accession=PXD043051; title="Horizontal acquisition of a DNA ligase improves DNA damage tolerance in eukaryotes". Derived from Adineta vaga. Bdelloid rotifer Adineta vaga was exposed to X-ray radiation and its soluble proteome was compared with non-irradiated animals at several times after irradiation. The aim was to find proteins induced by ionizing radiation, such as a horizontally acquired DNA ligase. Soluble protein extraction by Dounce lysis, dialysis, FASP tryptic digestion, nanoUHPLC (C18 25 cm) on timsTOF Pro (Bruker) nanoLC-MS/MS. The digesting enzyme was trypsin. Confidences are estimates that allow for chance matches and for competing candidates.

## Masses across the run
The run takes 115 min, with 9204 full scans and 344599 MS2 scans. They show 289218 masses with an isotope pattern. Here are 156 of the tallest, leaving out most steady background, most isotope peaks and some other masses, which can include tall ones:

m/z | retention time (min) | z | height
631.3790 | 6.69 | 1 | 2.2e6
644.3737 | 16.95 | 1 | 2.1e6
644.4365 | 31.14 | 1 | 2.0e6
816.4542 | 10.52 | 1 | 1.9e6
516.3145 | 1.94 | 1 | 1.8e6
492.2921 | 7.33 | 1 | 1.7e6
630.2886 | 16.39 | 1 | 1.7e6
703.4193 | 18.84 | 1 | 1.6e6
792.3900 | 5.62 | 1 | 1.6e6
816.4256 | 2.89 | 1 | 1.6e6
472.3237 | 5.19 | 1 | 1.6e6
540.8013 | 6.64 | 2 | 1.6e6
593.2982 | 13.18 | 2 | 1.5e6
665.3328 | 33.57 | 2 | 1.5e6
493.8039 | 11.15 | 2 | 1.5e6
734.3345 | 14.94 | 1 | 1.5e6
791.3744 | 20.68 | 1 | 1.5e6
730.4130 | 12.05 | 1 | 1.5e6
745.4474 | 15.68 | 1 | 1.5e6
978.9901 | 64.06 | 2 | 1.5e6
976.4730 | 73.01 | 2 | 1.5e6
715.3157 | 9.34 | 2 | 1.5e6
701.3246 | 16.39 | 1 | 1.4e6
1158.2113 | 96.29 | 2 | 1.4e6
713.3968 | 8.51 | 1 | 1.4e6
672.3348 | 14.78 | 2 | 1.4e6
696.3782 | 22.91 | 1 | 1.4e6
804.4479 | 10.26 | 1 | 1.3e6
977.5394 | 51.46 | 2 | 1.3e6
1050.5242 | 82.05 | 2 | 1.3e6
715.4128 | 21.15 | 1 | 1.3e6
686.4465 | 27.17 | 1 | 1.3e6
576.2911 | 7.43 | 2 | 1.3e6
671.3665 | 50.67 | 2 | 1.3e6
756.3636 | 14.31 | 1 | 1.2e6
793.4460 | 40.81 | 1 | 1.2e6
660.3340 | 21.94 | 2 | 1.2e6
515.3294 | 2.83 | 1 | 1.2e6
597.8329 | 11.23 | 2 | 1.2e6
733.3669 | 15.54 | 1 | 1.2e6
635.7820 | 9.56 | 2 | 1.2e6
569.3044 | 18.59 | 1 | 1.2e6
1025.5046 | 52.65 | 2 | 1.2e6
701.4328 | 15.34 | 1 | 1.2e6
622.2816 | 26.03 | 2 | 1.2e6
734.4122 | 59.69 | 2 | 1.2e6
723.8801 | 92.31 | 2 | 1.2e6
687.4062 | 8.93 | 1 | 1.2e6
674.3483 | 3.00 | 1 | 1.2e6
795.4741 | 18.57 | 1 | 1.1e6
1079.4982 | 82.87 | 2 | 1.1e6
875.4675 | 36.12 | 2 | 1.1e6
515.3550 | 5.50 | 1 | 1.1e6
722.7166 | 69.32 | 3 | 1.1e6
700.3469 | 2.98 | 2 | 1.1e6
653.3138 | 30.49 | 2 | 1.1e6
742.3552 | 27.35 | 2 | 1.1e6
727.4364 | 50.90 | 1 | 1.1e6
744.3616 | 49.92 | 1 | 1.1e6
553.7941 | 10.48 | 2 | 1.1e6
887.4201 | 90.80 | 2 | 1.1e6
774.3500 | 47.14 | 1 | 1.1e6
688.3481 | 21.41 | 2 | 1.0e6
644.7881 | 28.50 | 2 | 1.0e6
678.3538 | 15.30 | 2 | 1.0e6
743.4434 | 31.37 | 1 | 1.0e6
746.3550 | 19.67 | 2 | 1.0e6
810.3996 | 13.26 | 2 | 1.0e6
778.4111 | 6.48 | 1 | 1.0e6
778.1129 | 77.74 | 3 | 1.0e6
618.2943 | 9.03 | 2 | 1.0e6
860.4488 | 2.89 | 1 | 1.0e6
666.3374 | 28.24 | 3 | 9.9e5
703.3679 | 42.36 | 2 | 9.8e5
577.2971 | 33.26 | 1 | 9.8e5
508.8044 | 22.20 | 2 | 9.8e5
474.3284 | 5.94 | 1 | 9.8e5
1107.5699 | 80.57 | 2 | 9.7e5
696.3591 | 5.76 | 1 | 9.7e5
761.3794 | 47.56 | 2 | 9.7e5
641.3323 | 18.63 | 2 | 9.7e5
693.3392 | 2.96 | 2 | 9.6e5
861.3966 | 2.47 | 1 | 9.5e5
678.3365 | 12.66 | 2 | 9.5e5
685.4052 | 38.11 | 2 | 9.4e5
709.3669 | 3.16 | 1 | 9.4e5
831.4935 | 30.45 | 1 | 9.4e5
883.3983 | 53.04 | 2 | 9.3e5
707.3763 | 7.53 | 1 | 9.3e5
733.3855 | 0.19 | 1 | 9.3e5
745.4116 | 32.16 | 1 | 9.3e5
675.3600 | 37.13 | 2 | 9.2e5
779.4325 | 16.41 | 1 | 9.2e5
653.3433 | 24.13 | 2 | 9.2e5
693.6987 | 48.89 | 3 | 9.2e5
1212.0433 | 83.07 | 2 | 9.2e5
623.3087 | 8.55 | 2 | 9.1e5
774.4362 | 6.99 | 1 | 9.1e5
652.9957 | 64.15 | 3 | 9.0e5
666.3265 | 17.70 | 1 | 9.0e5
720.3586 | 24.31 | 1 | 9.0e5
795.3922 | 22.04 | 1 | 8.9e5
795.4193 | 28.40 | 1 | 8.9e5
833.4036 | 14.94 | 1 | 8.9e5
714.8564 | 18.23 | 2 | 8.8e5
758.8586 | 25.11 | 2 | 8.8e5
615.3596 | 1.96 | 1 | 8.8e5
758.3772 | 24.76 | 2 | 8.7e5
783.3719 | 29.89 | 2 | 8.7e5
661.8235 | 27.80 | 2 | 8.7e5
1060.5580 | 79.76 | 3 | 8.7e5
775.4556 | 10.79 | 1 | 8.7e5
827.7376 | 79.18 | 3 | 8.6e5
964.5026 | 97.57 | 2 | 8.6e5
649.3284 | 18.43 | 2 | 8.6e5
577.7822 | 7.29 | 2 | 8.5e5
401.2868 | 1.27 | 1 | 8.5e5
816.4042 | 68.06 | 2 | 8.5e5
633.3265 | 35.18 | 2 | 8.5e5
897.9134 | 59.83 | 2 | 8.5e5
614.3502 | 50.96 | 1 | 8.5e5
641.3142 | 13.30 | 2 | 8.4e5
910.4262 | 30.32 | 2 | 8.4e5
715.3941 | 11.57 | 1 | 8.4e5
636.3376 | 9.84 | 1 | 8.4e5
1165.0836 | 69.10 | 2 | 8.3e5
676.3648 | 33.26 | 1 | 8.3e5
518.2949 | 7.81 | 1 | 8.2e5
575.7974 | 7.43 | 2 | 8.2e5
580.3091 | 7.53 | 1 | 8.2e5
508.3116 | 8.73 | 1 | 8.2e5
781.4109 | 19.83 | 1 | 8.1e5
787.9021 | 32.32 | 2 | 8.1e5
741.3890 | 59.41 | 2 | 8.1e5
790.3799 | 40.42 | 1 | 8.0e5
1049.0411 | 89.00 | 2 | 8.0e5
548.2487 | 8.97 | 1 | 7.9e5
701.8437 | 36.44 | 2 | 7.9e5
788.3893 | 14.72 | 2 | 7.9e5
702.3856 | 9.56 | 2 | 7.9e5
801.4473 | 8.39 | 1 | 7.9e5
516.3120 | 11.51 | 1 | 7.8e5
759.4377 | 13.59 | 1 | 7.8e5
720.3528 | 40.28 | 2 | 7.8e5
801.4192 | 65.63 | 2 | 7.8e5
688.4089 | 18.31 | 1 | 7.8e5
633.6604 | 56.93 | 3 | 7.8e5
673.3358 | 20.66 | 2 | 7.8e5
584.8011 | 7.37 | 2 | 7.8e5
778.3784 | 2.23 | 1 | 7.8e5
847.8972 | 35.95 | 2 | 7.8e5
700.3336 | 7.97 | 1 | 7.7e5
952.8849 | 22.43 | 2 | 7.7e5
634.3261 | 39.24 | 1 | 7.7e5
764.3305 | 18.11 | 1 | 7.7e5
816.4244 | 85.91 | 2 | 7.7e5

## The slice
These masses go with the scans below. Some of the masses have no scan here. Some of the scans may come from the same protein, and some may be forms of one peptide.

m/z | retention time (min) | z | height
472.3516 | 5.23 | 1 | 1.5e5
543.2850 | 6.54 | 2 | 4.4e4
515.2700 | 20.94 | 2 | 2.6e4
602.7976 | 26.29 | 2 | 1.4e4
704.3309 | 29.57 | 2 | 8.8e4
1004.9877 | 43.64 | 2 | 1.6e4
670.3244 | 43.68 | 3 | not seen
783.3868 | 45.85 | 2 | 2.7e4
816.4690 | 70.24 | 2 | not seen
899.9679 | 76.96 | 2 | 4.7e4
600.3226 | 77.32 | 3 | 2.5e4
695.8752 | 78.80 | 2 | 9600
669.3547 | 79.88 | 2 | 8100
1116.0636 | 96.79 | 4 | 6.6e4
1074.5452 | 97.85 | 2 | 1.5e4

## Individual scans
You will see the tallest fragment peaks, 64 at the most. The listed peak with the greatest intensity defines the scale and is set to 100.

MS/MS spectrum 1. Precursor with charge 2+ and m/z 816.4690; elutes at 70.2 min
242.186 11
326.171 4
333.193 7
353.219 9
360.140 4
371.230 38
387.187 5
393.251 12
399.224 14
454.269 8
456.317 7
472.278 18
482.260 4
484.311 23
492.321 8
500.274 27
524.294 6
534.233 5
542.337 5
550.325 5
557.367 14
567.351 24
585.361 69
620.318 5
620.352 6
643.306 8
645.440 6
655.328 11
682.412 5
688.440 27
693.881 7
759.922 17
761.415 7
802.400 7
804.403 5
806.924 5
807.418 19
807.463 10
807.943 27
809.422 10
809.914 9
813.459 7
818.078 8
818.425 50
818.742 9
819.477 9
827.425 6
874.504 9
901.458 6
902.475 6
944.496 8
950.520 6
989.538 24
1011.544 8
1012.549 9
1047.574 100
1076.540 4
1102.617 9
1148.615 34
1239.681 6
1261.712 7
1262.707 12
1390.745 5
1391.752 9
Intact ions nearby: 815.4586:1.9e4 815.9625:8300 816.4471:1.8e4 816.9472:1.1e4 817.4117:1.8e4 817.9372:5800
Peptide call: LKELTPMMPVVFVK
How sure: very high, 99%
From: Dynein beta chain, ciliary (EDS130_LOCUS5098, A0A813T3S5, Adineta ricciae)
Fragment matches:
m/z 242.186: b2
m/z 353.219: b3-H2O
m/z 360.140: int PMM
m/z 371.230: b3
m/z 393.251: y3
m/z 456.317: a4
m/z 472.278: int KELT
m/z 484.311: b4
m/z 492.321: y4
m/z 524.294: y9²⁺
m/z 542.337: int PVVFV
m/z 557.367: a5
m/z 567.351: b5-H2O
m/z 585.361: b5
m/z 620.352: b11²⁺
m/z 655.328: int PMMPVV
m/z 682.412: b6
m/z 688.440: y6
m/z 693.881: b12²⁺
m/z 759.922: y13²⁺
m/z 807.463: precursor-H2O²⁺
m/z 807.943: precursor-NH3²⁺
m/z 813.459: b7
m/z 819.477: y7
m/z 944.496: b8
m/z 950.520: y8
m/z 1047.574: y9
m/z 1148.615: y10
m/z 1239.681: b11
m/z 1261.712: y11
m/z 1390.745: y12
Further peaks fit a co-eluting peptide: LREEDALIAWTWK (2+, m/z 815.94): y2 333.193, y4 620.318, b5 643.306, b7 827.425, b9 1011.544

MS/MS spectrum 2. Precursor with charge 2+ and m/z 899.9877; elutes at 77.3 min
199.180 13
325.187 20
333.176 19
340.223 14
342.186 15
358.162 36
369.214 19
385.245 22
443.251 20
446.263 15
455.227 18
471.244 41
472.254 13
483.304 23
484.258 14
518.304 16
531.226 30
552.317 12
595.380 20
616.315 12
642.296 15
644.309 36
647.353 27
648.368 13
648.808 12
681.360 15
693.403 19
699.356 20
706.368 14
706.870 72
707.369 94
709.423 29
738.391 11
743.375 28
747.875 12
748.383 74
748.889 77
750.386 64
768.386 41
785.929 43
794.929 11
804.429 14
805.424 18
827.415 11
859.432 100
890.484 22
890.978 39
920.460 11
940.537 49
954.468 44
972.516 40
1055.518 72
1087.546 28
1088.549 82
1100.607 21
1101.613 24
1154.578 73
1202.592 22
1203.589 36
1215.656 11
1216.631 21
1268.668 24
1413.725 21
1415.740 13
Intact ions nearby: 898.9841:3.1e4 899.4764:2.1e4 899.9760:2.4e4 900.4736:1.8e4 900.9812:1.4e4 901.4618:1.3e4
Peptide call: LDEILDKLPDEFPVR
How sure: very high, 99%
From: Dynein beta chain, ciliary (EDS130_LOCUS5098, A0A813T3S5, Adineta ricciae)
Fragment matches:
m/z 358.162: b3
m/z 443.251: a4
m/z 471.244: b4
m/z 518.304: y4
m/z 647.353: y5
m/z 699.356: b6
m/z 785.929: y13²⁺
m/z 859.432: y7
m/z 890.978: precursor-H2O²⁺
m/z 940.537: b8
m/z 972.516: y8
m/z 1100.607: y9
m/z 1101.613: y9+i

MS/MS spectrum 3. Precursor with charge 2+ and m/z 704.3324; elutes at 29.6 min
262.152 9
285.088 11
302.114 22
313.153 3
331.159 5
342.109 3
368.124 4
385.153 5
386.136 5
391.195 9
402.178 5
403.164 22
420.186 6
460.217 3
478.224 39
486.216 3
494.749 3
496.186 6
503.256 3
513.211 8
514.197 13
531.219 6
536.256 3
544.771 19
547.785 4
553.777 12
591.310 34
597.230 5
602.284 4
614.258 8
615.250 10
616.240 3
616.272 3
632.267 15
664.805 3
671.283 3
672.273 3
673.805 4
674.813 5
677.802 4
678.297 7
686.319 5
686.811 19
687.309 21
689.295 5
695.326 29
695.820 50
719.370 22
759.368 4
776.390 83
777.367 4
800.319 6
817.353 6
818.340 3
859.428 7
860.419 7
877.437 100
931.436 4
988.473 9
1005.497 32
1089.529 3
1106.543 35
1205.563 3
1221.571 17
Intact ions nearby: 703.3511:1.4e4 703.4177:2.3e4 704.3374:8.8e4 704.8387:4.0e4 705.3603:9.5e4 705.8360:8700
Peptide call: WDTQTGQLSESR
How sure: very high, 99%
From: Dynein beta chain, ciliary (EDS130_LOCUS5098, A0A813T3S5, Adineta ricciae)
Fragment matches:
m/z 262.152: y2
m/z 302.114: b2
m/z 313.153: int TQT-H2O
m/z 331.159: int TQT
m/z 385.153: b3-H2O
m/z 391.195: y3
m/z 403.164: b3
m/z 460.217: y4-H2O
m/z 478.224: y4
m/z 503.256: y9²⁺
m/z 513.211: b4-H2O
m/z 514.197: b4-NH3
m/z 531.219: b4
m/z 544.771: y10-H2O²⁺
m/z 553.777: y10²⁺
m/z 591.310: y5
m/z 602.284: y11-H2O²⁺
m/z 614.258: b5-H2O
m/z 632.267: b5
m/z 671.283: b6-H2O
m/z 689.295: b6
m/z 695.326: precursor-H2O²⁺
m/z 695.820: precursor-NH3²⁺
m/z 719.370: y6
m/z 759.368: y7-NH3
m/z 776.390: y7
m/z 800.319: b7-NH3
m/z 817.353: b7
m/z 859.428: y8-H2O
m/z 860.419: y8-NH3
m/z 877.437: y8
m/z 988.473: y9-NH3
m/z 1005.497: y9
m/z 1089.529: y10-NH3
m/z 1106.543: y10
m/z 1221.571: y11

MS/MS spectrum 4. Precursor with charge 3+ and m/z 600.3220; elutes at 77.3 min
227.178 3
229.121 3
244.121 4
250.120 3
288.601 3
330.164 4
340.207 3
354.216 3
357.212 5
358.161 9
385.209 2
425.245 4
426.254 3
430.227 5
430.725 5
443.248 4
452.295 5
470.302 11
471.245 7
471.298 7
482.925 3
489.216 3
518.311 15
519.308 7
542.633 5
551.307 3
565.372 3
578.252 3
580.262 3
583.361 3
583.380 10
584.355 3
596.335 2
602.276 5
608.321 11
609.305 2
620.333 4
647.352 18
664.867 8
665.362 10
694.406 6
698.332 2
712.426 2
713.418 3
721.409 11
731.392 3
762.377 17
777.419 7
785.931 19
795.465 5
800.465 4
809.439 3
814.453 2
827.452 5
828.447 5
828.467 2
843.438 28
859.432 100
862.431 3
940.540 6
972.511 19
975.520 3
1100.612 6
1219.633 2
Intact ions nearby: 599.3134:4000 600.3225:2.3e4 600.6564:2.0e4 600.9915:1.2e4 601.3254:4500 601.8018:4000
Same neutral mass as scan 2, at another charge and at about the same time. The peaks in common include that scan's b4, b8, y4, y5, y7, y8, y9 and y13²⁺.
Peptide call: LDEILDKLPDEFPVR
How sure: very high, 99%
From: Dynein beta chain, ciliary (EDS130_LOCUS5098, A0A813T3S5, Adineta ricciae)
Fragment matches:
m/z 227.178: int IL
m/z 229.121: b2
m/z 330.164: a3
m/z 354.216: y3-NH3
m/z 357.212: int LDK
m/z 358.161: b3
m/z 430.227: y7²⁺
m/z 443.248: a4
m/z 471.245: b4
m/z 518.311: y4
m/z 608.321: y10²⁺
m/z 647.352: y5
m/z 664.867: y11²⁺
m/z 665.362: y11²⁺+i
m/z 721.409: y12²⁺
m/z 762.377: y6
m/z 777.419: y13-NH3²⁺
m/z 785.931: y13²⁺
m/z 809.439: b7-H2O
m/z 827.452: b7
m/z 843.438: y14²⁺
m/z 859.432: y7
m/z 940.540: b8
m/z 972.511: y8
m/z 1100.612: y9

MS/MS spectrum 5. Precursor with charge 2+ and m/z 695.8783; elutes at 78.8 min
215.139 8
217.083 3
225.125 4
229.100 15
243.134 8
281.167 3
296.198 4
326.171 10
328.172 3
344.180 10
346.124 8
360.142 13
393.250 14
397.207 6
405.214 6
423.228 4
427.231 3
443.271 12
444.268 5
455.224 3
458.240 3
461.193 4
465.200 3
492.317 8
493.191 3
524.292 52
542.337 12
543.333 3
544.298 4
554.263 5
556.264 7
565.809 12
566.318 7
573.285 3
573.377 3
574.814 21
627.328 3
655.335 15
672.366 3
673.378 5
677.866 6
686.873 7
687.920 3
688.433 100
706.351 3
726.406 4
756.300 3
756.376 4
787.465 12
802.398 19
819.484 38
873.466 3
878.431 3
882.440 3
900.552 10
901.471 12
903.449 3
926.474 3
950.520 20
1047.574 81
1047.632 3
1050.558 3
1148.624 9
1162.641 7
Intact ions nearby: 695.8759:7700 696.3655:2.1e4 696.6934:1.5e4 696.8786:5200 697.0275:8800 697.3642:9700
Relative to scan 1, the neutral mass is about 241.18 Da lighter. The peaks in common include scan 1's y3, y4, y6, y7, y8, y9, y9²⁺ and y10. Shifted by that mass: that scan's b4 to 243.134 (b2 here), b5 to 344.180 (b3 here).
Peptide call: ELTPMMPVVFVK
How sure: very high, 99%
From: Dynein beta chain, ciliary (EDS130_LOCUS5098, A0A813T3S5, Adineta ricciae)
Fragment matches:
m/z 215.139: a2
m/z 225.125: b2-H2O
m/z 229.100: int PM
m/z 243.134: b2
m/z 296.198: int PVV
m/z 326.171: b3-H2O
m/z 328.172: int MPV
m/z 344.180: b3
m/z 360.142: int PMM
m/z 393.250: y3
m/z 423.228: b4-H2O
m/z 461.193: int TPMM
m/z 492.317: y4
m/z 524.292: y9²⁺
m/z 542.337: int PVVFV
m/z 554.263: b5-H2O
m/z 556.264: int PMMPV
m/z 565.809: y10-H2O²⁺
m/z 574.814: y10²⁺
m/z 655.335: int PMMPVV
m/z 686.873: precursor-H2O²⁺
m/z 688.433: y6
m/z 819.484: y7
m/z 950.520: y8
m/z 1047.574: y9
m/z 1148.624: y10

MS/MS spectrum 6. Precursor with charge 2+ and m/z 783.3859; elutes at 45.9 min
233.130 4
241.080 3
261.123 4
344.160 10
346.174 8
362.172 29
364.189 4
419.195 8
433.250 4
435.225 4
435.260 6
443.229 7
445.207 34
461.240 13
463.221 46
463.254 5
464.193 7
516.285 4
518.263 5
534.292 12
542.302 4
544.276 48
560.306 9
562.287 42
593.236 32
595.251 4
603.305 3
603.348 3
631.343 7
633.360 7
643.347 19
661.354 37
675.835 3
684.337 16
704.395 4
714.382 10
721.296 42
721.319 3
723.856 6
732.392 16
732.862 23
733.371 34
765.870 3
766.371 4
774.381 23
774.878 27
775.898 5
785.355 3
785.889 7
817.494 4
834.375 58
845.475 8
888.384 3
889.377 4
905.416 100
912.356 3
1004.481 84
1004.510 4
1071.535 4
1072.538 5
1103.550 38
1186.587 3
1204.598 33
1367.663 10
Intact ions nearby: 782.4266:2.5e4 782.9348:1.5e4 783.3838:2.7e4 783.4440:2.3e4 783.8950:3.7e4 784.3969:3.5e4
Peptide call: TPYTVVALQEC(cam)ER
How sure: very high, 99%
From: Dynein beta chain, ciliary (EDS130_LOCUS5098, A0A813T3S5, Adineta ricciae)
Fragment matches:
m/z 233.130: int PY-CO
m/z 261.123: int PY
m/z 344.160: b3-H2O
m/z 346.174: int YTV-H2O
m/z 362.172: b3
m/z 364.189: int YTV
m/z 435.225: a4
m/z 445.207: b4-H2O
m/z 461.240: int PYTV
m/z 463.221: b4
m/z 463.254: int YTVV
m/z 464.193: y3
m/z 534.292: a5
m/z 544.276: b5-H2O
m/z 560.306: int PYTVV
m/z 562.287: b5
m/z 593.236: y4
m/z 631.343: int PYTVVA
m/z 633.360: a6
m/z 643.347: b6-H2O
m/z 661.354: b6
m/z 684.337: y11²⁺
m/z 704.395: a7
m/z 714.382: b7-H2O
m/z 721.296: y5
m/z 723.856: y12-H2O²⁺
m/z 732.392: b7
m/z 732.862: y12²⁺
m/z 774.381: precursor-H2O²⁺
m/z 774.878: precursor-NH3²⁺
m/z 834.375: y6
m/z 845.475: b8
m/z 888.384: y7-NH3
m/z 905.416: y7
m/z 1004.481: y8
m/z 1103.550: y9
m/z 1186.587: y10-H2O
m/z 1204.598: y10
m/z 1367.663: y11

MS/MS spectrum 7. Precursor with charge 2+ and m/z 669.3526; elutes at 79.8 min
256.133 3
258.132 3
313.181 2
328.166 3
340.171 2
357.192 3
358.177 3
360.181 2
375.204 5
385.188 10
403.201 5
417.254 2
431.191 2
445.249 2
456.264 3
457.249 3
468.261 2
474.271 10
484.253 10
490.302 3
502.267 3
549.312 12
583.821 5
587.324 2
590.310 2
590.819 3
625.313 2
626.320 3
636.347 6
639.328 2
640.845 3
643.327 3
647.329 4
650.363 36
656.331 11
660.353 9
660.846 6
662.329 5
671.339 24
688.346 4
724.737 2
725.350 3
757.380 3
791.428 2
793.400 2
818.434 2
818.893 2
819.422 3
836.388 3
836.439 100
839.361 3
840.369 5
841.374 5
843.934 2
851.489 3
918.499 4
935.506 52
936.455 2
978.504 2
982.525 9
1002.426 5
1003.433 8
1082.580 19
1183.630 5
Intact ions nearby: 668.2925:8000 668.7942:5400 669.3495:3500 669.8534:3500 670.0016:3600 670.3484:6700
Peptide call: GPTFVWTFNLR
How sure: very high, 99%
From: Dynein beta chain, ciliary (EDS130_LOCUS5098, A0A813T3S5, Adineta ricciae)
Fragment matches:
m/z 256.133: b3
m/z 375.204: a4
m/z 385.188: b4-H2O
m/z 403.201: b4
m/z 468.261: y7²⁺
m/z 474.271: a5
m/z 484.253: b5-H2O
m/z 502.267: b5
m/z 549.312: y4
m/z 640.845: y10²⁺
m/z 650.363: y5
m/z 660.353: precursor-H2O²⁺
m/z 660.846: precursor-NH3²⁺
m/z 688.346: b6
m/z 818.434: y6-H2O
m/z 819.422: y6-NH3
m/z 836.439: y6
m/z 918.499: y7-NH3
m/z 935.506: y7
m/z 936.455: b8
m/z 1082.580: y8
m/z 1183.630: y9

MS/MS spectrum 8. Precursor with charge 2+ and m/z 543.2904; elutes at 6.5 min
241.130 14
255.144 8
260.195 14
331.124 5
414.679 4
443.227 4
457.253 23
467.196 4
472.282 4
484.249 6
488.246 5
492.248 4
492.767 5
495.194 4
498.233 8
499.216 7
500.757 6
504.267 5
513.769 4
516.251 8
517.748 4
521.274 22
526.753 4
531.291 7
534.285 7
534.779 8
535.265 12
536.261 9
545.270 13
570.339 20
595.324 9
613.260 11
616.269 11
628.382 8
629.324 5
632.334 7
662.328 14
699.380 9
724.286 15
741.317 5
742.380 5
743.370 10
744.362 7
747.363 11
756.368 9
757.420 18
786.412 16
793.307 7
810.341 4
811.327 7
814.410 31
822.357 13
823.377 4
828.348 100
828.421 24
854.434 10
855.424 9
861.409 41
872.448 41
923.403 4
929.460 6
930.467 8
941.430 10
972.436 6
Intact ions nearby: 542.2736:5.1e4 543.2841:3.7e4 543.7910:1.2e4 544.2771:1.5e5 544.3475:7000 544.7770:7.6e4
Peptide call: TREELGGAPR
How sure: very high, 99%
From: Dynein beta chain, ciliary (EDS130_LOCUS5098, A0A813T3S5, Adineta ricciae)
Fragment matches:
m/z 241.130: b2-NH3
m/z 255.144: y2-NH3
m/z 457.253: y5
m/z 484.249: y9-NH3²⁺
m/z 488.246: a4
m/z 492.767: y9²⁺
m/z 498.233: b4-H2O
m/z 499.216: b4-NH3
m/z 516.251: b4
m/z 534.285: precursor-H2O²⁺
m/z 534.779: precursor-NH3²⁺
m/z 570.339: y6
m/z 629.324: b5
m/z 699.380: y7
m/z 743.370: b7
m/z 786.412: a8
m/z 814.410: b8
m/z 828.421: y8

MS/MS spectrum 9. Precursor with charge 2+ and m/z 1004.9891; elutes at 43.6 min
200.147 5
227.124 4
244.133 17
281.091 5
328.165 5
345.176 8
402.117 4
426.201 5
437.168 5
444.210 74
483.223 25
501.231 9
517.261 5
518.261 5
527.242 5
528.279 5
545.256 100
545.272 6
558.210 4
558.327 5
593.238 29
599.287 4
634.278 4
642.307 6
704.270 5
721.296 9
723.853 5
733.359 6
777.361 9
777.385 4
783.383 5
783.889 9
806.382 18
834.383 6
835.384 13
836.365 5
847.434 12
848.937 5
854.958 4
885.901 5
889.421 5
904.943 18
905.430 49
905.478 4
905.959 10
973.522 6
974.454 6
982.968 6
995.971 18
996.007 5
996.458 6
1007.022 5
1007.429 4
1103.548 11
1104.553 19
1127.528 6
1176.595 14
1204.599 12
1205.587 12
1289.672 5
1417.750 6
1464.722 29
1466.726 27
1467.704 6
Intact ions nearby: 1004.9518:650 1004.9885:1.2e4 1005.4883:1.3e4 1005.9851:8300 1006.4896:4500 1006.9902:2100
Against scan 6, the neutral mass is about 443.21 Da heavier. The peaks in common include that scan's y4, y5, y6, y7, y9 and y10. Moved by the same mass: scan 6's b6 to 1104.553 (b10 here).
Peptide call: AEDKTPYTVVALQEC(cam)ER
How sure: very high, 99%
From: Dynein beta chain, ciliary (EDS130_LOCUS5098, A0A813T3S5, Adineta ricciae)
Fragment matches:
m/z 345.176: int DKT
m/z 426.201: b4-H2O
m/z 444.210: b4
m/z 517.261: a5
m/z 527.242: b5-H2O
m/z 545.256: b5
m/z 593.238: y4
m/z 642.307: b6
m/z 704.270: y5-NH3
m/z 721.296: y5
m/z 723.853: y12-H2O²⁺
m/z 783.383: y13²⁺
m/z 783.889: y13²⁺+i
m/z 834.383: y6
m/z 847.434: y14²⁺
m/z 904.943: y15²⁺
m/z 905.430: y7
m/z 995.971: precursor-H2O²⁺
m/z 996.458: precursor-NH3²⁺
m/z 1103.548: y9
m/z 1104.553: b10
m/z 1204.599: y10
m/z 1464.722: y12

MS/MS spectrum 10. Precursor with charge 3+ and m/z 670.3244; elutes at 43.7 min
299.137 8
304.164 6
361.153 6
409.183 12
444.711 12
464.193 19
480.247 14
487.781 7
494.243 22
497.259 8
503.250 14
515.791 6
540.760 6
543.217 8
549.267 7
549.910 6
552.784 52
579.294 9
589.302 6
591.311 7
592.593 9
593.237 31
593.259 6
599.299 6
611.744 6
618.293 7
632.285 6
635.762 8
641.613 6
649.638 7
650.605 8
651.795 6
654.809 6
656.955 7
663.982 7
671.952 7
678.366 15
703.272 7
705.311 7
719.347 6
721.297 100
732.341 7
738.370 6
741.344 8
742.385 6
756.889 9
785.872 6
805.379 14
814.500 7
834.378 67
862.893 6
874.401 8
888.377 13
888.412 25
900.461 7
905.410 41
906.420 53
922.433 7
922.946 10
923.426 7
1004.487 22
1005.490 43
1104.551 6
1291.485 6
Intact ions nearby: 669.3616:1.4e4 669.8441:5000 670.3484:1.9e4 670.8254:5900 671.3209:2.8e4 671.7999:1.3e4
The same neutral mass as scan 9, at another charge and at about the same time. Recurring here: scan 9's b10, y4, y5, y6 and y7.
Peptide call: AEDKTPYTVVALQEC(cam)ER
How sure: very high, 99%
From: Dynein beta chain, ciliary (EDS130_LOCUS5098, A0A813T3S5, Adineta ricciae)
Fragment matches:
m/z 304.164: y2
m/z 361.153: y5²⁺
m/z 409.183: y6-NH3²⁺
m/z 444.711: b8-H2O²⁺
m/z 464.193: y3
m/z 494.243: b9-H2O²⁺
m/z 503.250: b9²⁺
m/z 552.784: b10²⁺
m/z 579.294: b11-H2O²⁺
m/z 593.237: y4
m/z 721.297: y5
m/z 805.379: b7
m/z 834.378: y6
m/z 888.377: y7-NH3
m/z 888.412: b8-H2O
m/z 905.410: y7
m/z 906.420: b8
m/z 1004.487: y8
m/z 1005.490: b9
m/z 1104.551: b10

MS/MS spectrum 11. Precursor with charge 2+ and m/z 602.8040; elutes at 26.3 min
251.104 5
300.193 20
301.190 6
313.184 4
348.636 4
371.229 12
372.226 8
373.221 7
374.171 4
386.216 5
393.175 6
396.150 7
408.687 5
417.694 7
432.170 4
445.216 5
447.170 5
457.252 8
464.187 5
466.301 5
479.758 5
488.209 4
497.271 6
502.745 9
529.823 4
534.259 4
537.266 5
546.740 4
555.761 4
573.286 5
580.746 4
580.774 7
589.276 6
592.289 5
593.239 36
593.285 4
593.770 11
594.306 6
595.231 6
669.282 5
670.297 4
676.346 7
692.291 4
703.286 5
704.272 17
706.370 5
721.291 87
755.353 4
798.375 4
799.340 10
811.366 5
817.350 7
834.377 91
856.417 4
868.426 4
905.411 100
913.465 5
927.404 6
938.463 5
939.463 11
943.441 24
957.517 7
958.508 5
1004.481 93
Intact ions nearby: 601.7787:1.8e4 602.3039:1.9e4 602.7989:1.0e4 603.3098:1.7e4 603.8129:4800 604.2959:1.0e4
Compared with scan 6, this peptide measures about 361.16 Da lighter. Recurring here: scan 6's y3, y4, y5, y6, y7 and y8. Moved by the same mass: scan 6's b6 to 300.193 (b3 here), b7 to 371.229 (b4 here).
Peptide call: TVVALQEC(cam)ER
How sure: very high, 99%
From: Dynein beta chain, ciliary (EDS130_LOCUS5098, A0A813T3S5, Adineta ricciae)
Fragment matches:
m/z 300.193: b3
m/z 371.229: b4
m/z 408.687: y6-H2O²⁺
m/z 417.694: y6²⁺
m/z 447.170: y3-NH3
m/z 464.187: y3
m/z 466.301: b5-H2O
m/z 502.745: y8²⁺
m/z 593.239: y4
m/z 703.286: y5-H2O
m/z 704.272: y5-NH3
m/z 721.291: y5
m/z 817.350: y6-NH3
m/z 834.377: y6
m/z 905.411: y7
m/z 1004.481: y8

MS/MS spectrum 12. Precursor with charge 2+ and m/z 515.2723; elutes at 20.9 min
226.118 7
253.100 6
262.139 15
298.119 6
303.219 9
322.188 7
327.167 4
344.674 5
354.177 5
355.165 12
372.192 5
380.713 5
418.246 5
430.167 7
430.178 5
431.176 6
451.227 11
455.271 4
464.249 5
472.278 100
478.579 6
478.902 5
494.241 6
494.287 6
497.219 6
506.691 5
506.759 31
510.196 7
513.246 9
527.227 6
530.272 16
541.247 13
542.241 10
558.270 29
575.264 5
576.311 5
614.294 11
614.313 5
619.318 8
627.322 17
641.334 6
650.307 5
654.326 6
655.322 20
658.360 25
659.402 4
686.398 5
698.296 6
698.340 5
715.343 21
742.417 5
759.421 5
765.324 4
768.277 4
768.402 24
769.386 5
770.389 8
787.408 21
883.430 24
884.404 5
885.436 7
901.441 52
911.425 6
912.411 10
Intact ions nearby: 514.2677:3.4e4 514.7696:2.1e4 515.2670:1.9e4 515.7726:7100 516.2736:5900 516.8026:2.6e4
Peptide call: KNEWPLDK
How sure: very high, 99%
From: Dynein beta chain, ciliary (EDS130_LOCUS5098, A0A813T3S5, Adineta ricciae)
Fragment matches:
m/z 226.118: b2-NH3
m/z 262.139: y2
m/z 354.177: b3-H2O
m/z 355.165: b3-NH3
m/z 372.192: b3
m/z 451.227: y7²⁺
m/z 472.278: y4
m/z 506.759: precursor-NH3²⁺
m/z 527.227: int NEWP
m/z 530.272: a4
m/z 541.247: b4-NH3
m/z 558.270: b4
m/z 641.334: y5-NH3
m/z 655.322: b5
m/z 658.360: y5
m/z 768.402: b6
m/z 769.386: y6-H2O
m/z 787.408: y6
m/z 883.430: b7
m/z 884.404: y7-NH3
m/z 901.441: y7

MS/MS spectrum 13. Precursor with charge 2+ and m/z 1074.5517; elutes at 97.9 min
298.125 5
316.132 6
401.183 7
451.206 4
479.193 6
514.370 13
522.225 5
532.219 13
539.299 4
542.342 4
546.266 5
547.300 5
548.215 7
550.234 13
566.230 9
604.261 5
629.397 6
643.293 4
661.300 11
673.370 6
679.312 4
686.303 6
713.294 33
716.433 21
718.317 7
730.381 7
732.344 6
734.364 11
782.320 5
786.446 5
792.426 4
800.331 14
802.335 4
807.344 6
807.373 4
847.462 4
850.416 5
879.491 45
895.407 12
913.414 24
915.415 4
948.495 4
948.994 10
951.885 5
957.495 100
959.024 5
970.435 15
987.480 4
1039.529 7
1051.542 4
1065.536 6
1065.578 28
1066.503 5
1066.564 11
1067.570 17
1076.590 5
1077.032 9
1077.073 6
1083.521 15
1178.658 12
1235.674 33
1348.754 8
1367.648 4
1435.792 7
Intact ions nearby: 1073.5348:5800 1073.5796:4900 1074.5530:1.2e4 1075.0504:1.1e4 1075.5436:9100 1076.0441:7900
Peptide call: AYPSMYSLGLWYSDLLLR
How sure: very high, 99%
From: Dynein beta chain, ciliary (EDS130_LOCUS5098, A0A813T3S5, Adineta ricciae)
Fragment matches:
m/z 316.132: int PSM
m/z 401.183: b4-H2O
m/z 479.193: int YPSM
m/z 514.370: y4
m/z 532.219: b5-H2O
m/z 550.234: b5
m/z 566.230: int PSMYS
m/z 629.397: y5
m/z 679.312: int PSMYSL
m/z 713.294: b6
m/z 716.433: y6
m/z 782.320: b7-H2O
m/z 800.331: b7
m/z 879.491: y7
m/z 895.407: b8-H2O
m/z 913.414: b8
m/z 948.495: y16-H2O²⁺
m/z 948.994: y16-NH3²⁺
m/z 957.495: y16²⁺
m/z 970.435: b9
m/z 1065.536: precursor-H2O²⁺
m/z 1065.578: y8
m/z 1083.521: b10
m/z 1178.658: y9
m/z 1235.674: y10
m/z 1348.754: y11
m/z 1435.792: y12

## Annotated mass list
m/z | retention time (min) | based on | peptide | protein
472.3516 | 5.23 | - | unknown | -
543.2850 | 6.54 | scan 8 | TREELGGAPR | Dynein beta chain, ciliary (A0A813T3S5)
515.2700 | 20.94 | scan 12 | KNEWPLDK | Dynein beta chain, ciliary (A0A813T3S5)
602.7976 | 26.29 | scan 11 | TVVALQEC(cam)ER | Dynein beta chain, ciliary (A0A813T3S5)
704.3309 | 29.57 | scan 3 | WDTQTGQLSESR | Dynein beta chain, ciliary (A0A813T3S5)
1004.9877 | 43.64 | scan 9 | AEDKTPYTVVALQEC(cam)ER | Dynein beta chain, ciliary (A0A813T3S5)
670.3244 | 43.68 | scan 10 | AEDKTPYTVVALQEC(cam)ER | Dynein beta chain, ciliary (A0A813T3S5)
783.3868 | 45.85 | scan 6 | TPYTVVALQEC(cam)ER | Dynein beta chain, ciliary (A0A813T3S5)
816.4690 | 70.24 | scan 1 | LKELTPMMPVVFVK | Dynein beta chain, ciliary (A0A813T3S5)
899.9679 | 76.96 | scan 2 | LDEILDKLPDEFPVR | Dynein beta chain, ciliary (A0A813T3S5)
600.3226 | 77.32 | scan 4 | LDEILDKLPDEFPVR | Dynein beta chain, ciliary (A0A813T3S5)
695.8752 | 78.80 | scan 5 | ELTPMMPVVFVK | Dynein beta chain, ciliary (A0A813T3S5)
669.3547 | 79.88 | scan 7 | GPTFVWTFNLR | Dynein beta chain, ciliary (A0A813T3S5)
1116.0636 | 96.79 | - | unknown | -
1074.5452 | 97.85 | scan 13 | AYPSMYSLGLWYSDLLLR | Dynein beta chain, ciliary (A0A813T3S5)

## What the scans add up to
- Scans 1, 2, 3, 4, 5, 6, 7, 8, 9, 10, 11, 12 and 13: 11 peptides of Dynein beta chain, ciliary (EDS130_LOCUS5098, A0A813T3S5, Adineta ricciae). These scans cover residues 4297-4311, 4317-4333, 4382-4399, 4438-4445, 4456-4465, 4480-4505 and 4529-4539 of its 4558 residues.